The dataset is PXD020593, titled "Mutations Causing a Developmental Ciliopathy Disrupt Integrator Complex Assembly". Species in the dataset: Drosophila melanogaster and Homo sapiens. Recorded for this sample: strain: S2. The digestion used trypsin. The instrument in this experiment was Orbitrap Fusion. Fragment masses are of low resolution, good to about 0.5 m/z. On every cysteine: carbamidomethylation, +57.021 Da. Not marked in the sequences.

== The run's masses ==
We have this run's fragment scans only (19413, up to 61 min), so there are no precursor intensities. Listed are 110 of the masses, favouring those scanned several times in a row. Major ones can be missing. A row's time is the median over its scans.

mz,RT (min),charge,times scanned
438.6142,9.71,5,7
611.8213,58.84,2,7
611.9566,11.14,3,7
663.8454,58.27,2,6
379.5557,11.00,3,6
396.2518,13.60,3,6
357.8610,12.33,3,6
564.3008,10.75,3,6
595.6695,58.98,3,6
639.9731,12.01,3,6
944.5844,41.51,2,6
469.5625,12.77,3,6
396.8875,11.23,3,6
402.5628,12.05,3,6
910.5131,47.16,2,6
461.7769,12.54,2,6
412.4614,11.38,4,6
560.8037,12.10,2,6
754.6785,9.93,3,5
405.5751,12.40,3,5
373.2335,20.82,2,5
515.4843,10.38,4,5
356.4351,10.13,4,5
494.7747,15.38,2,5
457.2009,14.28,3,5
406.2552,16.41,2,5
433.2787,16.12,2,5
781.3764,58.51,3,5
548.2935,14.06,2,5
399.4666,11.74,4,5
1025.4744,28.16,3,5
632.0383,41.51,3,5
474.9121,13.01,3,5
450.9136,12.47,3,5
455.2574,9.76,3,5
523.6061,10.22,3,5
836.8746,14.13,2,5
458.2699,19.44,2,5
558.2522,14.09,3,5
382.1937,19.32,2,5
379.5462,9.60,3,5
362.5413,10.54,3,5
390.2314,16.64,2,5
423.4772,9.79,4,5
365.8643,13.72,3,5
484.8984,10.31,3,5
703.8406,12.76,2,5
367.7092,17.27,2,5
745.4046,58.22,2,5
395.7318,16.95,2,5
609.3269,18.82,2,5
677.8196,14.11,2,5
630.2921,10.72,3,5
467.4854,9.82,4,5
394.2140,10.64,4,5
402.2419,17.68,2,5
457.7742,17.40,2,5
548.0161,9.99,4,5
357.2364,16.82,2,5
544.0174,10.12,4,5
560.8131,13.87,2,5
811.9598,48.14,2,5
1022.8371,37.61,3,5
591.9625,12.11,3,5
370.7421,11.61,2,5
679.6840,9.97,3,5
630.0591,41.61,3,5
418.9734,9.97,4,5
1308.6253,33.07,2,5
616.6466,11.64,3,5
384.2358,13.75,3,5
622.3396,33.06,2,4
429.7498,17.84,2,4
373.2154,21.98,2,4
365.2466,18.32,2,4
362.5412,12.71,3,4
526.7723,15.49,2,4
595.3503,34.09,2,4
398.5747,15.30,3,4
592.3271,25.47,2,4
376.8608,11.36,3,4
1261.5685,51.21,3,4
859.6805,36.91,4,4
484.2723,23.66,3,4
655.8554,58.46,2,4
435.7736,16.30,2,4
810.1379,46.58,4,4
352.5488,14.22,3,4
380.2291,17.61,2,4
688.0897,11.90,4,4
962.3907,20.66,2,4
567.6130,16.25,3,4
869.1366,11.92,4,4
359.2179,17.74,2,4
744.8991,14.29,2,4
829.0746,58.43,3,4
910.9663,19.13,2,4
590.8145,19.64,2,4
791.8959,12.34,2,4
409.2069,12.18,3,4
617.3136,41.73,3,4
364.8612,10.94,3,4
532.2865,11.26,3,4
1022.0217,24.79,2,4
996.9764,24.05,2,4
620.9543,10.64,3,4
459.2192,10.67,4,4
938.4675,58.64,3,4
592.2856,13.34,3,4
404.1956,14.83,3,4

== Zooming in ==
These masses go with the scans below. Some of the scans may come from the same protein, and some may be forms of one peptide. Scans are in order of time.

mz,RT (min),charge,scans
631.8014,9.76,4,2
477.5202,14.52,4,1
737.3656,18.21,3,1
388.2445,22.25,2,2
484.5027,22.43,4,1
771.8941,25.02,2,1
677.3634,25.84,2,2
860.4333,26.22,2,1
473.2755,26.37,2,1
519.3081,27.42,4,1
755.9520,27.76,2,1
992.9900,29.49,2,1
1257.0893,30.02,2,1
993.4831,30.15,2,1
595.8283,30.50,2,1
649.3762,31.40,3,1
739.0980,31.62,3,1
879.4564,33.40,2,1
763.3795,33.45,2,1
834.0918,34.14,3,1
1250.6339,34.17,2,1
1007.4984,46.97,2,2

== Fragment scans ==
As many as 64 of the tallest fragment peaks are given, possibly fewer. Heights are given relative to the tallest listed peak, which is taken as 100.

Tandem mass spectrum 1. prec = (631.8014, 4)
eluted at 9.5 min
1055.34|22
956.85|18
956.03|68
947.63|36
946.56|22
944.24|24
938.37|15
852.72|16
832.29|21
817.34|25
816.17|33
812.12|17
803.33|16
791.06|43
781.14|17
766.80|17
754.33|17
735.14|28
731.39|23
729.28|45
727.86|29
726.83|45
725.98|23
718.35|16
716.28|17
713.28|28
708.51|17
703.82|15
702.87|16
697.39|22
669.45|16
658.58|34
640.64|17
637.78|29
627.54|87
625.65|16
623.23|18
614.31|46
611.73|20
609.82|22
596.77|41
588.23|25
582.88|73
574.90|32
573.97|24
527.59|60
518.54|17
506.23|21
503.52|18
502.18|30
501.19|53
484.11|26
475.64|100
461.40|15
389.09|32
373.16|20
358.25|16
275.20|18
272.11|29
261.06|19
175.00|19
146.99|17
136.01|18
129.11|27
Proposed sequence: SSNHNQIHHHPYQQSDLQTPR
Probability: 99%
Fragment ions:
y2 272.11
y3 373.16
y4 501.19
y5 614.31
y6 729.28
y7 816.17
y12++ 735.14
b9 1055.34
b10++ 596.77
b12++ 726.83
b13++ 791.06
b13+++ 527.59
b16++ 956.03
a2 146.99
a3 261.06
y1 or b2 175.00
prec-H2O++++ 627.54
immonium Y 136.01

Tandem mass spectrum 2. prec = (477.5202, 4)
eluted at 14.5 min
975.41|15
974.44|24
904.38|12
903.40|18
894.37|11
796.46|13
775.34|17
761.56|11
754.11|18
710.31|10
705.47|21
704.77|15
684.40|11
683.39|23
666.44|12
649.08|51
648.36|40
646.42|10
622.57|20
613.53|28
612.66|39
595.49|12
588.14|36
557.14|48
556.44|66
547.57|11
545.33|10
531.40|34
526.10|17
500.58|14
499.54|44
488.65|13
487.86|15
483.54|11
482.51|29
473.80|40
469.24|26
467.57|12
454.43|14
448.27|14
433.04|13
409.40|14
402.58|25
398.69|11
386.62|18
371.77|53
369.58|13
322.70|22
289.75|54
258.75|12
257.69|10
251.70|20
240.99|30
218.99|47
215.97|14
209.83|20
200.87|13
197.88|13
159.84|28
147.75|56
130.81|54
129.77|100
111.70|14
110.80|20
Proposed sequence: KQELIALHAKEDEIAAK
Probability: 99%
Fragment ions:
y4 402.58
y5 531.40
y6 646.42
y7 775.34
y9++ 487.86
y10++ 556.44
y12++ 648.36
y12+++ 433.04
y14++ 761.56
b4 499.54
b5 612.66
b6 683.39
b7 796.46
b8++ 467.57
b5-NH3 595.49
b6-NH3 666.44
b4 13C 500.58
b6 13C 684.40

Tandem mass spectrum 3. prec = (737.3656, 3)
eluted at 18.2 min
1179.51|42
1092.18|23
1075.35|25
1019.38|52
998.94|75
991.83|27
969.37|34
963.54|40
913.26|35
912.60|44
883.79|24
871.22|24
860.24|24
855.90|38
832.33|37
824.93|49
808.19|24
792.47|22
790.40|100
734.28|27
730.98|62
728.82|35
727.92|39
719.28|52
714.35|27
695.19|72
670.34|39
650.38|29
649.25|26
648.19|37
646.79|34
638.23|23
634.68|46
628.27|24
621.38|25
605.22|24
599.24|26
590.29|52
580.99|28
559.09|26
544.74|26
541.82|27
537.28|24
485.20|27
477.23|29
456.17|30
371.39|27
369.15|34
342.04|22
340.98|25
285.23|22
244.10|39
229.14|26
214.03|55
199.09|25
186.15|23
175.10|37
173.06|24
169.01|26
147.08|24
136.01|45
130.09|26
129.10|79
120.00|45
Proposed sequence: VNATNMGDDIPLHLAAAHGHR
Probability: 99%
Fragment ions:
y1 175.10
y3 369.15
y6 648.19
y7 719.28
y8 832.33
y9 969.37
y9++ 485.20
y10++ 541.82
y11 1179.51
y11++ 590.29
y12++ 646.79
y15++ 790.40
y16++ 855.90
y17++ 913.26
y18++ 963.54
y19++ 998.94
b2 214.03
b12++ 621.38

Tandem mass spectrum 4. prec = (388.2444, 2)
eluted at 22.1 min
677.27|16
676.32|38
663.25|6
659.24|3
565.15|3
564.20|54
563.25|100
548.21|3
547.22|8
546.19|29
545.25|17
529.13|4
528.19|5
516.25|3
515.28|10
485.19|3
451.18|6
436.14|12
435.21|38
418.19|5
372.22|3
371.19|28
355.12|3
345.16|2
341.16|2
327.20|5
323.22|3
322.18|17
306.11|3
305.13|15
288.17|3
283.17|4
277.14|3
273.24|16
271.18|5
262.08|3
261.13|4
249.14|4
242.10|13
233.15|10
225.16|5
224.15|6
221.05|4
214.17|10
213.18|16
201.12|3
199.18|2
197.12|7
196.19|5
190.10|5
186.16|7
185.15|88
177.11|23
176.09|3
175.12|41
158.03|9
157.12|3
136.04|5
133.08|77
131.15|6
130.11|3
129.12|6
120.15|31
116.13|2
Proposed sequence: unidentified

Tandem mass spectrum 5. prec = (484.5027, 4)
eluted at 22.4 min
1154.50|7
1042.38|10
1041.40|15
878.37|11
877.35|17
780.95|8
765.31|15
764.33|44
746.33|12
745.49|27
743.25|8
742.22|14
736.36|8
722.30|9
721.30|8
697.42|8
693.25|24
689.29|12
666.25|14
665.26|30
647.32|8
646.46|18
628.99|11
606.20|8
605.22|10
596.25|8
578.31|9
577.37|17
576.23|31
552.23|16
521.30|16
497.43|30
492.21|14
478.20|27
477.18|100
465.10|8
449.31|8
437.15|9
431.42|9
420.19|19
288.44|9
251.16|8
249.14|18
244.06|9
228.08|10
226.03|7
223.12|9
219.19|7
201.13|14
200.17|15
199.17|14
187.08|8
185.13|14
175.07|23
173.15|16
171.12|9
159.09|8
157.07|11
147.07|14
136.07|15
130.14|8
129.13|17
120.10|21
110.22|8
Proposed sequence: LSSSAPTHLGLEHIWMR
Probability: 99%
Fragment ions:
y1 175.07
y3 492.21
y4 605.22
y5 742.22
y8 1041.40
y8++ 521.30
y9 1154.50
y10++ 646.46
y10+++ 431.42
y11+++ 465.10
y12++ 745.49
y12+++ 497.43
y13++ 780.95
b14++ 722.30
y1-H2O 157.07
y12-H2O++ 736.36
a2 173.15
immonium H 110.22
immonium W 159.09
y5 13C 743.25
y8 13C 1042.38

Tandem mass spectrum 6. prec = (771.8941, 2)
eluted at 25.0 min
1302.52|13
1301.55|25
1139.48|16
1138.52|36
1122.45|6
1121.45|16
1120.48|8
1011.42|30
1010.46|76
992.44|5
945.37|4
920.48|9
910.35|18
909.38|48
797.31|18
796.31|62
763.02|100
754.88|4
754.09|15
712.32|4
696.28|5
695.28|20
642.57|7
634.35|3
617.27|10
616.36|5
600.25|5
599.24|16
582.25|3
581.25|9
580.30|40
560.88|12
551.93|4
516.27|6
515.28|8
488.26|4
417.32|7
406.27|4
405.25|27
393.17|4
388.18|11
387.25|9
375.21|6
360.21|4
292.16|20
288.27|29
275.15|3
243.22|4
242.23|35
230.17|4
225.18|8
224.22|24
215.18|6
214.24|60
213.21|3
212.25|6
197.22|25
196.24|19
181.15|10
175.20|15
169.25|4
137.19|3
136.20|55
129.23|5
Proposed sequence: QLYQTLTDYEIR
Probability: 99%
Fragment ions:
y1 175.20
y2 288.27
y3 417.32
y4 580.30
y5 695.28
y6 796.31
y7 909.38
y8 1010.46
y9 1138.52
y10 1301.55
b2 242.23
b3 405.25
b5 634.35
y8-H2O 992.44
y9-H2O 1120.48
y9-NH3 1121.45
y9-H2O++ 560.88
b2-H2O 224.22
b3-H2O 387.25
b3-NH3 388.18
b4-H2O 515.28
b5-H2O 616.36
b5-NH3 617.27
b8-H2O 945.37
a2 214.24
prec-H2O++ 763.02
immonium Y 136.20
b3 13C 406.27
y4 13C 581.25
y5 13C 696.28
y6 13C 797.31
y7 13C 910.35
y8 13C 1011.42
y9-NH3 13C 1122.45
y9 13C 1139.48
y10 13C 1302.52

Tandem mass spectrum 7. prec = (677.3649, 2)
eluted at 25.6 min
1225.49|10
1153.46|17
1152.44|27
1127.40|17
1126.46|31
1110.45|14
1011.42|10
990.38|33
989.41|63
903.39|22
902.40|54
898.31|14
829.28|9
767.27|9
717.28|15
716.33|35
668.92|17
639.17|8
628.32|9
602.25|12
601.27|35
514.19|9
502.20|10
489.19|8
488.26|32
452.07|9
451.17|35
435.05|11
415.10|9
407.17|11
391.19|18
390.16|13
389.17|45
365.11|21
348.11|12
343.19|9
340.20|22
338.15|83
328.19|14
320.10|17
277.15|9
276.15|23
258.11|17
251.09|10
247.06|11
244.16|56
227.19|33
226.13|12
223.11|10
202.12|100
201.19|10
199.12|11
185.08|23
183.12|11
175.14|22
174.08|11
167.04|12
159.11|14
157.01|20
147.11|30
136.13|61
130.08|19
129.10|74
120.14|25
Proposed sequence: KVDLMQTFFPK
Probability: 99%
Fragment ions:
y1 147.11
y2 244.16
y3 391.19
y5 639.17
y5++ 320.10
y6 767.27
y7 898.31
y8 1011.42
y9 1126.46
y10 1225.49
b3 343.19
b9 1110.45
y1-H2O 129.10
y2-H2O 226.13
y2-NH3 227.19
immonium F 120.14
y9 13C 1127.40

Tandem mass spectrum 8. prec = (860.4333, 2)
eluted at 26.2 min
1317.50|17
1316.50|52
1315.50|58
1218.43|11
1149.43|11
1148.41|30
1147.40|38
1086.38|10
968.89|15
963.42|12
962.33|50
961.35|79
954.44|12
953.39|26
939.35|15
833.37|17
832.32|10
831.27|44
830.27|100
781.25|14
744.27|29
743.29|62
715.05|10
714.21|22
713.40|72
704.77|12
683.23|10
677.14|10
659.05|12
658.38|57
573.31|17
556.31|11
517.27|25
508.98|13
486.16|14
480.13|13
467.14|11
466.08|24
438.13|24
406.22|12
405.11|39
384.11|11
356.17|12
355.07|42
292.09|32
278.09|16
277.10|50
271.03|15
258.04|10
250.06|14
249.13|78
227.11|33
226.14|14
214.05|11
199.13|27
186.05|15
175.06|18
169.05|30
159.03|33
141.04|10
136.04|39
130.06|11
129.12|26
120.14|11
Proposed sequence: IYQPAWMSPETLQR
Probability: 99%
Fragment ions:
y1 175.06
y4 517.27
y6 743.29
y7 830.27
y8 961.35
y9 1147.40
y10 1218.43
y11 1315.50
y11++ 658.38
b2 277.10
b3 405.11
b5 573.31
b5-NH3 556.31
a2 249.13
immonium Y 136.04
immonium W 159.03
b3 13C 406.22
y6 13C 744.27
y7 13C 831.27
y8 13C 962.33
y9 13C 1148.41
y11 13C 1316.50

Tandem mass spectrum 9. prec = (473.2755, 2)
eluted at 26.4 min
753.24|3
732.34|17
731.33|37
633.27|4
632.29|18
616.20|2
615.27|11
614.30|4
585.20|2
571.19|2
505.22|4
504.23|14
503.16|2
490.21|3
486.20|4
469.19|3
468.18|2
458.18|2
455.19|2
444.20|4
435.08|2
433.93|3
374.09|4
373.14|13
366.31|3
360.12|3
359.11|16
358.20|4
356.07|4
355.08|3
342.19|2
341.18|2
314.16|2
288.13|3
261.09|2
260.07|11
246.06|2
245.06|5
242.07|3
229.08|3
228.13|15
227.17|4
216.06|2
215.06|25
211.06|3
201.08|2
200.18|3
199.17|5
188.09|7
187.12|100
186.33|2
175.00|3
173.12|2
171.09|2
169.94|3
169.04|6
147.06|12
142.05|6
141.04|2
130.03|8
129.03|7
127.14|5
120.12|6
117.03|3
Proposed sequence: DVVQMLIK
Probability: 99%
Fragment ions:
y1 147.06
y2 260.07
y3 373.14
y4 504.23
y5 632.29
y6 731.33
b2 215.06
b3 314.16
y1-H2O 129.03
y1-NH3 130.03
y2-H2O 242.07
y5-H2O 614.30
y5-NH3 615.27
a2 187.12
y3 13C 374.09
y4 13C 505.22
y5-NH3 13C 616.20
y5 13C 633.27
y6 13C 732.34

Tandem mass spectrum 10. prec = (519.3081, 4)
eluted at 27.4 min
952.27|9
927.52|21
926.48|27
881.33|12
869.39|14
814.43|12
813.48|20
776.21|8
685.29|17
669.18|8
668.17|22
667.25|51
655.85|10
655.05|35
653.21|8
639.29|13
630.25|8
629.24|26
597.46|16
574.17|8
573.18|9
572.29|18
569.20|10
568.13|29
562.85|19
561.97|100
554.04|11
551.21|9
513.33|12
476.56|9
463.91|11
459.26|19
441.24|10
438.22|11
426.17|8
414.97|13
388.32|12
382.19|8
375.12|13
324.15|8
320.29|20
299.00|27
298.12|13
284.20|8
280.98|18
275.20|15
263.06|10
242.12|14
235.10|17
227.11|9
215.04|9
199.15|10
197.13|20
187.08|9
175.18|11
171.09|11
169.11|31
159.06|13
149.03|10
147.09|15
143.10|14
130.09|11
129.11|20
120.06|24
Proposed sequence: IMHGEVVDAPVLQILAIKK
Probability: 99%
Fragment ions:
y1 147.09
y2 275.20
y3 388.32
y4 459.26
y5 572.29
y6 685.29
y7 813.48
y8 926.48
y9++ 513.33
y10++ 561.97
y11++ 597.46
y12++ 655.05
b3 382.19
b5 568.13
b6 667.25
b8 881.33
b9 952.27
b2-H2O 227.11
b8++ or y4-H2O 441.24
b5 13C 569.20
b6 13C 668.17
y7 13C 814.43

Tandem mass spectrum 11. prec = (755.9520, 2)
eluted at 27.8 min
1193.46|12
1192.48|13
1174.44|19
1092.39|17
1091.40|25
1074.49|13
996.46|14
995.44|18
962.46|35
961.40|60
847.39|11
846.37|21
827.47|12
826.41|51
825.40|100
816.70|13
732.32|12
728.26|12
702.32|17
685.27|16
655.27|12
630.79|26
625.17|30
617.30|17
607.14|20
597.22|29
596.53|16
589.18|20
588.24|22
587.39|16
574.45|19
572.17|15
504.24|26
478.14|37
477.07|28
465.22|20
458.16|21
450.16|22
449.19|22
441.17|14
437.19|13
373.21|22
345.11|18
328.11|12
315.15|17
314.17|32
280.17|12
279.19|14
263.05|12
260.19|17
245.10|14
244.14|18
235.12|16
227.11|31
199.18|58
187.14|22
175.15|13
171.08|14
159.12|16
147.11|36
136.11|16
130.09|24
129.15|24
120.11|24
Proposed sequence: LLTSTGLPGLAAQIR
Probability: 60%
Fragment ions:
y1 175.15
y7 728.26
y8 825.40
y10 995.44
b2 227.11
b3 328.11
a2 199.18
y8 13C 826.41
y10 13C 996.46

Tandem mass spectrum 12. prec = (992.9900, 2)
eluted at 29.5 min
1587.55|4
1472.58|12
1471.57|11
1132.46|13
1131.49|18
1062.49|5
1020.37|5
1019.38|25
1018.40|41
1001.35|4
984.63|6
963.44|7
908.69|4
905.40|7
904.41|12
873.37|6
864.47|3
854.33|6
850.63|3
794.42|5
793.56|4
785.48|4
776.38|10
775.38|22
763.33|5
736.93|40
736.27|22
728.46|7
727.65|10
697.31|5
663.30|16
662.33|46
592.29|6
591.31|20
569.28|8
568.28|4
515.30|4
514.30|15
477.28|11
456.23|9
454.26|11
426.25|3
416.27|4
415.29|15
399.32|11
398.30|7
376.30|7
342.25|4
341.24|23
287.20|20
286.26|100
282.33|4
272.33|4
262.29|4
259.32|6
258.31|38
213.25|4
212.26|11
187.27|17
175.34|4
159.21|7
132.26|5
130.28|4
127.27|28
Proposed sequence: VWLDPNEINEIANTNSR
Probability: 99%
Fragment ions:
y2 262.29
y3 376.30
y4 477.28
y5 591.31
y6 662.33
y7 775.38
y8 904.41
y9 1018.40
y10 1131.49
y13 1471.57
y13++ 736.27
y15++ 850.63
b2 286.26
b3 399.32
b4 514.30
b7 854.33
a2 258.31
a6 697.31
immonium W 159.21
b4 13C 515.30
y5 13C 592.29
y6 13C 663.30
y7 13C 776.38
y8 13C 905.40
y9 13C 1019.38
y10 13C 1132.46
y13 13C 1472.58

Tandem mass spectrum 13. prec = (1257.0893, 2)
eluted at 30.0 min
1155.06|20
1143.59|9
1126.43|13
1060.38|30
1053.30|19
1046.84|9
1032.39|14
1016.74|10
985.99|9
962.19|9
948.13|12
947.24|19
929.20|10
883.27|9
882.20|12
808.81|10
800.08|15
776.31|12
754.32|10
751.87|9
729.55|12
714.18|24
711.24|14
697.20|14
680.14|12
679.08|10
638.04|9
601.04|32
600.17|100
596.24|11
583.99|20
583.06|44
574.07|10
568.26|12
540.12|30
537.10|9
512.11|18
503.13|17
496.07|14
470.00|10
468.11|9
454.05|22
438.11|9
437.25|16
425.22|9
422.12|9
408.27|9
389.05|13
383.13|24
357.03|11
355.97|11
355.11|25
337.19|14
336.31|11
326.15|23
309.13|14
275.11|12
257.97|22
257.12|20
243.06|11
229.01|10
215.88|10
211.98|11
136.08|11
Proposed sequence: EAMAHPYFLPIVNGQMNPNNQQ
Probability: 90%
Fragment ions:
y2 275.11
y3 389.05
y4 503.13
y5 600.17
y6 714.18
b5 540.12
b8 947.24
b9 1060.38
y2-H2O 257.12
y2-NH3 257.97
y5-NH3 583.06
y6-NH3 697.20
y10-H2O 1126.43
a5 512.11
a9 1032.39
immonium Y 136.08
y5-NH3 13C 583.99
y5 13C 601.04
b8 13C 948.13

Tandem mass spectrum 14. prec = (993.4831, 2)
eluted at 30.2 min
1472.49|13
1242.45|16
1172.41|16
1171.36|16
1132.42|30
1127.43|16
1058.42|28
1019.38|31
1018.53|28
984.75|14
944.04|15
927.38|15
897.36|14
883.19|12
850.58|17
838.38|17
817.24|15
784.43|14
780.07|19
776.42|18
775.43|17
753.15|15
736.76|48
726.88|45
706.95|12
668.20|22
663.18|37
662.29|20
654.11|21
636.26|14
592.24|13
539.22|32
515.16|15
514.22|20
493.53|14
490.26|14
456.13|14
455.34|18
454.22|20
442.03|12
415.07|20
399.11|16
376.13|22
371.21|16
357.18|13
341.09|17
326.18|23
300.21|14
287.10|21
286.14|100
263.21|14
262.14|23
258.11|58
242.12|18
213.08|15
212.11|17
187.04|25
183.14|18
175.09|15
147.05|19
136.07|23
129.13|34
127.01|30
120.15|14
Against scan 12, this peptide measures about 0.99 Da heavier. Recurring here: scan 12's b2, b3, b4, y2, y3 and y13++.
Proposed sequence: VWLDPNEINEIAN[Deamidated]TNSR
Probability: 65%
Alternative assignments: VWLDPNEINEIANTN[Deamidated]SR (25%)
Localization is not certain.
Fragment ions, assuming the first:
y1 175.09
y2 262.14
y3 376.13
y5 592.24
y6 663.18
y7 776.42
y9 1019.38
y10 1132.42
y13++ 736.76
y16++ 944.04
b2 286.14
b3 399.11
b4 514.22
a2 258.11
a3 371.21

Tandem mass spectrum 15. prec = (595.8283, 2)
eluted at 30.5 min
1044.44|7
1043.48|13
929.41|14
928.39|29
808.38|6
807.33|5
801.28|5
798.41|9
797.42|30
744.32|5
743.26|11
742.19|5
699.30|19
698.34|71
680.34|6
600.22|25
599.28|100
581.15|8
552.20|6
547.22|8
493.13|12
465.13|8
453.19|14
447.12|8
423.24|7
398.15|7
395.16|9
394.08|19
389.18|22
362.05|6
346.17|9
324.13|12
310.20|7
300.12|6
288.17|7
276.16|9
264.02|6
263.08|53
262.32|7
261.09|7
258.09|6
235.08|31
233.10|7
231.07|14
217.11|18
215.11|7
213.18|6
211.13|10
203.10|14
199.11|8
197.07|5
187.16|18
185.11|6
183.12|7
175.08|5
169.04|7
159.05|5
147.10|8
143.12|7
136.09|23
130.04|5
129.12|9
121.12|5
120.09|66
Proposed sequence: FDMVVPILEK
Probability: 99%
Fragment ions:
y1 147.10
y2 276.16
y3 389.18
y5 599.28
y5++ 300.12
y6 698.34
y7 797.42
y8 928.39
y9 1043.48
b2 263.08
b3 394.08
b4 493.13
b9 1044.44
y2-H2O 258.09
y6-H2O 680.34
a2 235.08
a4 465.13
y5 13C 600.22
y6 13C 699.30
y7 13C 798.41
y8 13C 929.41

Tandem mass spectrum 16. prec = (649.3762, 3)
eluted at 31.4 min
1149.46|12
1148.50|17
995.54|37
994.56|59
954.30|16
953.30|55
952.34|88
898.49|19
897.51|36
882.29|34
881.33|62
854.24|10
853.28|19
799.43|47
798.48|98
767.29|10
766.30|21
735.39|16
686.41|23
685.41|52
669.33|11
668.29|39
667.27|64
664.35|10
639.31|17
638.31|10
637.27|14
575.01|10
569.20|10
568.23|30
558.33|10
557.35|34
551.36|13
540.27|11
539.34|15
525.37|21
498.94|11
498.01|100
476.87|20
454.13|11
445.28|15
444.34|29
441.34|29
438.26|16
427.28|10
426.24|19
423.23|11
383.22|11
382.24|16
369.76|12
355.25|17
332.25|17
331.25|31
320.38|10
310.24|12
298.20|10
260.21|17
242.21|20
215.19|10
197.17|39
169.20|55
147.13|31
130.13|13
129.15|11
Against scan 10, the neutral mass is about 128.10 Da lighter. The peaks in common include scan 10's b3, b5, b6, b8, b9 and y1. Moved by the same mass: scan 10's y3 to 260.21 (y2 here), y4 to 331.25 (y3 here), y5 to 444.34 (y4 here), y6 to 557.35 (y5 here), y7 to 685.41 (y6 here).
Proposed sequence: IMHGEVVDAPVLQILAIK
Probability: 99%
Fragment ions:
y1 147.13
y2 260.21
y3 331.25
y4 444.34
y5 557.35
y6 685.41
y7 798.48
y8 897.51
y9 994.56
y9++ 498.01
b3 382.24
b5 568.23
b6 667.27
b7 766.30
b8 881.33
b8++ 441.34
b9 952.34
b9++ 476.87
b10++ 525.37
b11 1148.50
b11++ 575.01
y4-H2O 426.24
y5-H2O 539.34
a6 639.31
y5 13C 558.33
b5 13C 569.20
y6 13C 686.41
b7 13C 767.29
y7 13C 799.43
b8 13C 882.29
y8 13C 898.49
b9 13C 953.30
y9 13C 995.54
b11 13C 1149.46

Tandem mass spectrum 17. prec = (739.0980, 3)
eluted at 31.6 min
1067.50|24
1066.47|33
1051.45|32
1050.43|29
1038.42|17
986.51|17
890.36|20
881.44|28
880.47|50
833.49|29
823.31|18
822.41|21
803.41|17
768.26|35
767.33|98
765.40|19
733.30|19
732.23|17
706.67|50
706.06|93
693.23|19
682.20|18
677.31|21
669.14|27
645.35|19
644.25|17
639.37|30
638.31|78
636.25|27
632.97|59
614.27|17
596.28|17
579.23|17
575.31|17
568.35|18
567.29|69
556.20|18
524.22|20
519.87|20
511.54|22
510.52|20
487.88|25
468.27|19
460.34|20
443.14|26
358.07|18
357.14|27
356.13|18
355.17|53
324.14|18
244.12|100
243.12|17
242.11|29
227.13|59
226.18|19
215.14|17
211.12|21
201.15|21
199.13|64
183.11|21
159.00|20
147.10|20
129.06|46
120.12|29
Proposed sequence: LLQLKPEPMVDALEAPILPK
Probability: 99%
Fragment ions:
y1 147.10
y2 244.12
y3 357.14
y5 567.29
y6 638.31
y7 767.33
y8 880.47
y10 1066.47
y19++ 1051.45
b2 227.13
b3 355.17
b4 468.27
b5 596.28
b7 822.41
b8++ 460.34
b9 1050.43
b10++ 575.31
b11++ 632.97
y1-H2O 129.06
a2 199.13
prec-H2O+++ 733.30
b3 13C 356.13
y6 13C 639.37
y7 13C 768.26
y8 13C 881.44
y10 13C 1067.50

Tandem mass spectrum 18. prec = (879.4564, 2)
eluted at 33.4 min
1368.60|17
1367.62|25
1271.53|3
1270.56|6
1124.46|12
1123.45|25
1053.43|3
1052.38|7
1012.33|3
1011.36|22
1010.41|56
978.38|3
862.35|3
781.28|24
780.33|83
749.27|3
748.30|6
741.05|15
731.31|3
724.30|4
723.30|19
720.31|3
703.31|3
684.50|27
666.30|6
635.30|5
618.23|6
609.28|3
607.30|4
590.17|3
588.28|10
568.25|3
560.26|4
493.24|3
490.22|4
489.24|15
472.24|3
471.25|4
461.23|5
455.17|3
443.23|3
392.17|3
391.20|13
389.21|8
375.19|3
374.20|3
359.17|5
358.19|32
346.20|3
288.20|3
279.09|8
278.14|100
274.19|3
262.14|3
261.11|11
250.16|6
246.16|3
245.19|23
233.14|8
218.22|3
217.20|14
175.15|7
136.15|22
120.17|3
Proposed sequence: YNLPFLMVGGGGYTIR
Probability: 99%
Fragment ions:
y1 175.15
y2 288.20
y3 389.21
y5 609.28
y6 666.30
y7 723.30
y8 780.33
y10 1010.41
y11 1123.45
y12 1270.56
y13 1367.62
y13++ 684.50
y14++ 741.05
b2 278.14
b3 391.20
b5 635.30
b6 748.30
b8 978.38
b2-NH3 261.11
b3-NH3 374.20
b4-NH3 471.25
b5-NH3 618.23
b6-NH3 731.31
a2 250.16
a5 607.30
a6 720.31
b3 13C 392.17
y7 13C 724.30
b6 13C 749.27
y8 13C 781.28
y10 13C 1011.36
y11 13C 1124.46
y12 13C 1271.53
y13 13C 1368.60

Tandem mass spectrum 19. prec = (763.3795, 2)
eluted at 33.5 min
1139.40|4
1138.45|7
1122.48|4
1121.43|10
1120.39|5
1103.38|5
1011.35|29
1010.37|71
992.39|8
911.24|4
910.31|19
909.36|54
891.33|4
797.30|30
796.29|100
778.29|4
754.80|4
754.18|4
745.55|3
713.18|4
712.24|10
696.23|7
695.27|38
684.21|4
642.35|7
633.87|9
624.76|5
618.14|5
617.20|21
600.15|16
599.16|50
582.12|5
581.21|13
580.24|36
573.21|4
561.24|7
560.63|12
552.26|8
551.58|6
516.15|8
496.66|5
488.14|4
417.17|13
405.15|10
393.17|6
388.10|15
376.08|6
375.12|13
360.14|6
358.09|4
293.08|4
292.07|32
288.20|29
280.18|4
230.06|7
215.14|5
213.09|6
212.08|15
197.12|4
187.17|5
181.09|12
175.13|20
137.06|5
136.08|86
Against scan 6, this peptide measures about 17.03 Da lighter. Recurring here: that scan's y2, y3, y4, y5, y6, y7, y8 and y9. Shifted by that mass: that scan's b3 to 388.10, b5 to 617.20.
Proposed sequence: [Gln->pyro-Glu]-QLYQTLTDYEIR
Probability: 99%
Fragment ions:
y1 175.13
y2 288.20
y3 417.17
y4 580.24
y5 695.27
y6 796.29
y7 909.36
y8 1010.37
y9 1138.45
b3 388.10
b4 516.15
b5 617.20
y6-H2O 778.29
y7-H2O 891.33
y8-H2O 992.39
y9-H2O 1120.39
y9-NH3 1121.43
b5-H2O 599.16
b6-H2O 712.24
a2 197.12
a3 360.14
a4 488.14
immonium Y 136.08
y4 13C 581.21
b5 13C 618.14
y5 13C 696.23
y6 13C 797.30
y7 13C 910.31
y8 13C 1011.35
y9-NH3 13C 1122.48
y9 13C 1139.40

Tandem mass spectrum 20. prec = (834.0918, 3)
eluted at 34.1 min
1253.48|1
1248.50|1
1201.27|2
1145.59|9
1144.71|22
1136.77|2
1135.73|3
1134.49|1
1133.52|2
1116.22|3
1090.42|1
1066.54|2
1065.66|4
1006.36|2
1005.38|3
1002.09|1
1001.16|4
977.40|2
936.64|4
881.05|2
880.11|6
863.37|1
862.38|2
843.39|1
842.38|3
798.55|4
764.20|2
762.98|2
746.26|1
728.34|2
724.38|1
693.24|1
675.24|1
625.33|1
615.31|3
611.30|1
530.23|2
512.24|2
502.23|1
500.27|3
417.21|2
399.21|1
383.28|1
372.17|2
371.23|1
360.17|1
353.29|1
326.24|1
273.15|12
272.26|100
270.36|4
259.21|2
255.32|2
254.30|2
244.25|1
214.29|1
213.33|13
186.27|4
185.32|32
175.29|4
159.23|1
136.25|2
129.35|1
Proposed sequence: VLGTEELYAYLDKYNIDLDPR
Probability: 99%
Fragment ions:
y1 175.29
y2 272.26
y5 615.31
y7 842.38
y8 1005.38
y10+++ 417.21
y12++ 762.98
y13++ 798.55
y14++ 880.11
y15++ 936.64
y17++ 1065.66
y18++ 1116.22
y19++ 1144.71
y20++ 1201.27
b2 213.33
b3 270.36
y2-H2O 254.30
y19-H2O++ 1135.73
a2 185.32
immonium Y 136.25
y7 13C 843.39
y8 13C 1006.36

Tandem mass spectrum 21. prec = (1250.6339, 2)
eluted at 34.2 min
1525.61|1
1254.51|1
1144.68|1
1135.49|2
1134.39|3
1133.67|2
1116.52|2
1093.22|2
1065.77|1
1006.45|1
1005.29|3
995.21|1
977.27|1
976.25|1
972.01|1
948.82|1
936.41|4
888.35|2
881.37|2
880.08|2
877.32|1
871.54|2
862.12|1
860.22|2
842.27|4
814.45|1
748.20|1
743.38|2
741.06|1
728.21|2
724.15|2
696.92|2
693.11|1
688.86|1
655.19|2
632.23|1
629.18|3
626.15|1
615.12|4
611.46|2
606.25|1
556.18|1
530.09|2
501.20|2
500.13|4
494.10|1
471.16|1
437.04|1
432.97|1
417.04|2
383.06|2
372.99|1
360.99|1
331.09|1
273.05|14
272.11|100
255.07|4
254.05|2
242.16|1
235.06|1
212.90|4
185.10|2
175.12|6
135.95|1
The same neutral mass as scan 20, in a different charge state and at about the same time. The peaks in common include scan 20's b2, y1, y2, y5, y7, y8, y14++ and y15++.
Proposed sequence: VLGTEELYAYLDKYNIDLDPR
Probability: 99%
Fragment ions:
y1 175.12
y2 272.11
y5 615.12
y7 842.27
y8 1005.29
y14++ 880.08
y15++ 936.41
b2 212.90
b6 629.18
y2-NH3 255.07
b8-NH3 888.35
y8 13C 1006.45

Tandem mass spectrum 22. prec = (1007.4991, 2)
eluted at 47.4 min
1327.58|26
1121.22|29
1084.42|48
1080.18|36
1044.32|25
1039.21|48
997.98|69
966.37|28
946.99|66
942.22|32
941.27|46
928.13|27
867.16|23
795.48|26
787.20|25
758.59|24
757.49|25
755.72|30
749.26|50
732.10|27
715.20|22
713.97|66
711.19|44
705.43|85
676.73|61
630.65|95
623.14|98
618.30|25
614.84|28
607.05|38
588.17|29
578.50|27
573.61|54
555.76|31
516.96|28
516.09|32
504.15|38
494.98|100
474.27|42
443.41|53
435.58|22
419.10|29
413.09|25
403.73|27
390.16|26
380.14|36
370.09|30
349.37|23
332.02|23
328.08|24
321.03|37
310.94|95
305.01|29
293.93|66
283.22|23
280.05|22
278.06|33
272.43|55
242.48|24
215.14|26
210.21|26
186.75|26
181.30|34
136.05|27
Proposed sequence: unknown

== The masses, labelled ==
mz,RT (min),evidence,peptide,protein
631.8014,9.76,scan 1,SSNHNQIHHHPYQQSDLQTPR,REPTOR
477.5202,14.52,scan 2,KQELIALHAKEDEIAAK,RpL19
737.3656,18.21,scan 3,VNATNMGDDIPLHLAAAHGHR,Ilk
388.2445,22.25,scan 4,unlabelled,-
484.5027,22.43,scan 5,LSSSAPTHLGLEHIWMR,REPTOR
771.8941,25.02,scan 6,QLYQTLTDYEIR,CkIIalpha
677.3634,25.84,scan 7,KVDLMQTFFPK,RE17389p (Q9VMM3)
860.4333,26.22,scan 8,IYQPAWMSPETLQR,Ilk
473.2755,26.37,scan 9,DVVQMLIK,Ilk
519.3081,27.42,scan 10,IMHGEVVDAPVLQILAIKK,RPA1
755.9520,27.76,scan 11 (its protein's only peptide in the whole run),LLTSTGLPGLAAQIR (uncertain),"how, if the peptide is right (rests on one peptide)"
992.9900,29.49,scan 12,VWLDPNEINEIANTNSR,RpL19
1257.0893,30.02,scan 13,EAMAHPYFLPIVNGQMNPNNQQ,CkIIalpha
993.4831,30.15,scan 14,VWLDPNEINEIAN[Deamidated]TNSR (site uncertain),RpL19
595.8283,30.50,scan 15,FDMVVPILEK,Ilk
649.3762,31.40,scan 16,IMHGEVVDAPVLQILAIK,RPA1
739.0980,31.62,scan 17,LLQLKPEPMVDALEAPILPK,MSL1 (A8B8F9)
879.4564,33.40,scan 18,YNLPFLMVGGGGYTIR,HDAC1
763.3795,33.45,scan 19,[Gln->pyro-Glu]-QLYQTLTDYEIR,CkIIalpha
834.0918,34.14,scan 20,VLGTEELYAYLDKYNIDLDPR,CkIIalpha
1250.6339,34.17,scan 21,VLGTEELYAYLDKYNIDLDPR,CkIIalpha
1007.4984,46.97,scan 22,unlabelled,-

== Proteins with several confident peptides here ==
- Scans 1 and 5: 2 peptides of Protein CREBRF homolog (REPTOR, Q9VC61). These scans cover residues 98-118 and 502-518 of its 755 residues.
- Scans 2, 12 and 14: 2 peptides of Large ribosomal subunit protein eL19 (RpL19, P36241). These scans cover residues 22-38 and 181-197 of its 203 residues.
- Scans 3, 8, 9 and 15: 4 peptides of Integrin linked kinase, isoform A (Ilk, Q9V400). These scans cover residues 60-88, 347-360 and 436-445 of its 448 residues.
- Scans 6, 13, 19, 20 and 21: 3 peptides of Casein kinase II subunit alpha (CkIIalpha, P08181). These scans cover residues 121-132, 246-266 and 315-336 of its 336 residues.
- Scans 10 and 16: 2 peptides of Replication protein A 70 kDa DNA-binding subunit (RPA1, Q24492). These scans cover residues 14-32 of its 603 residues.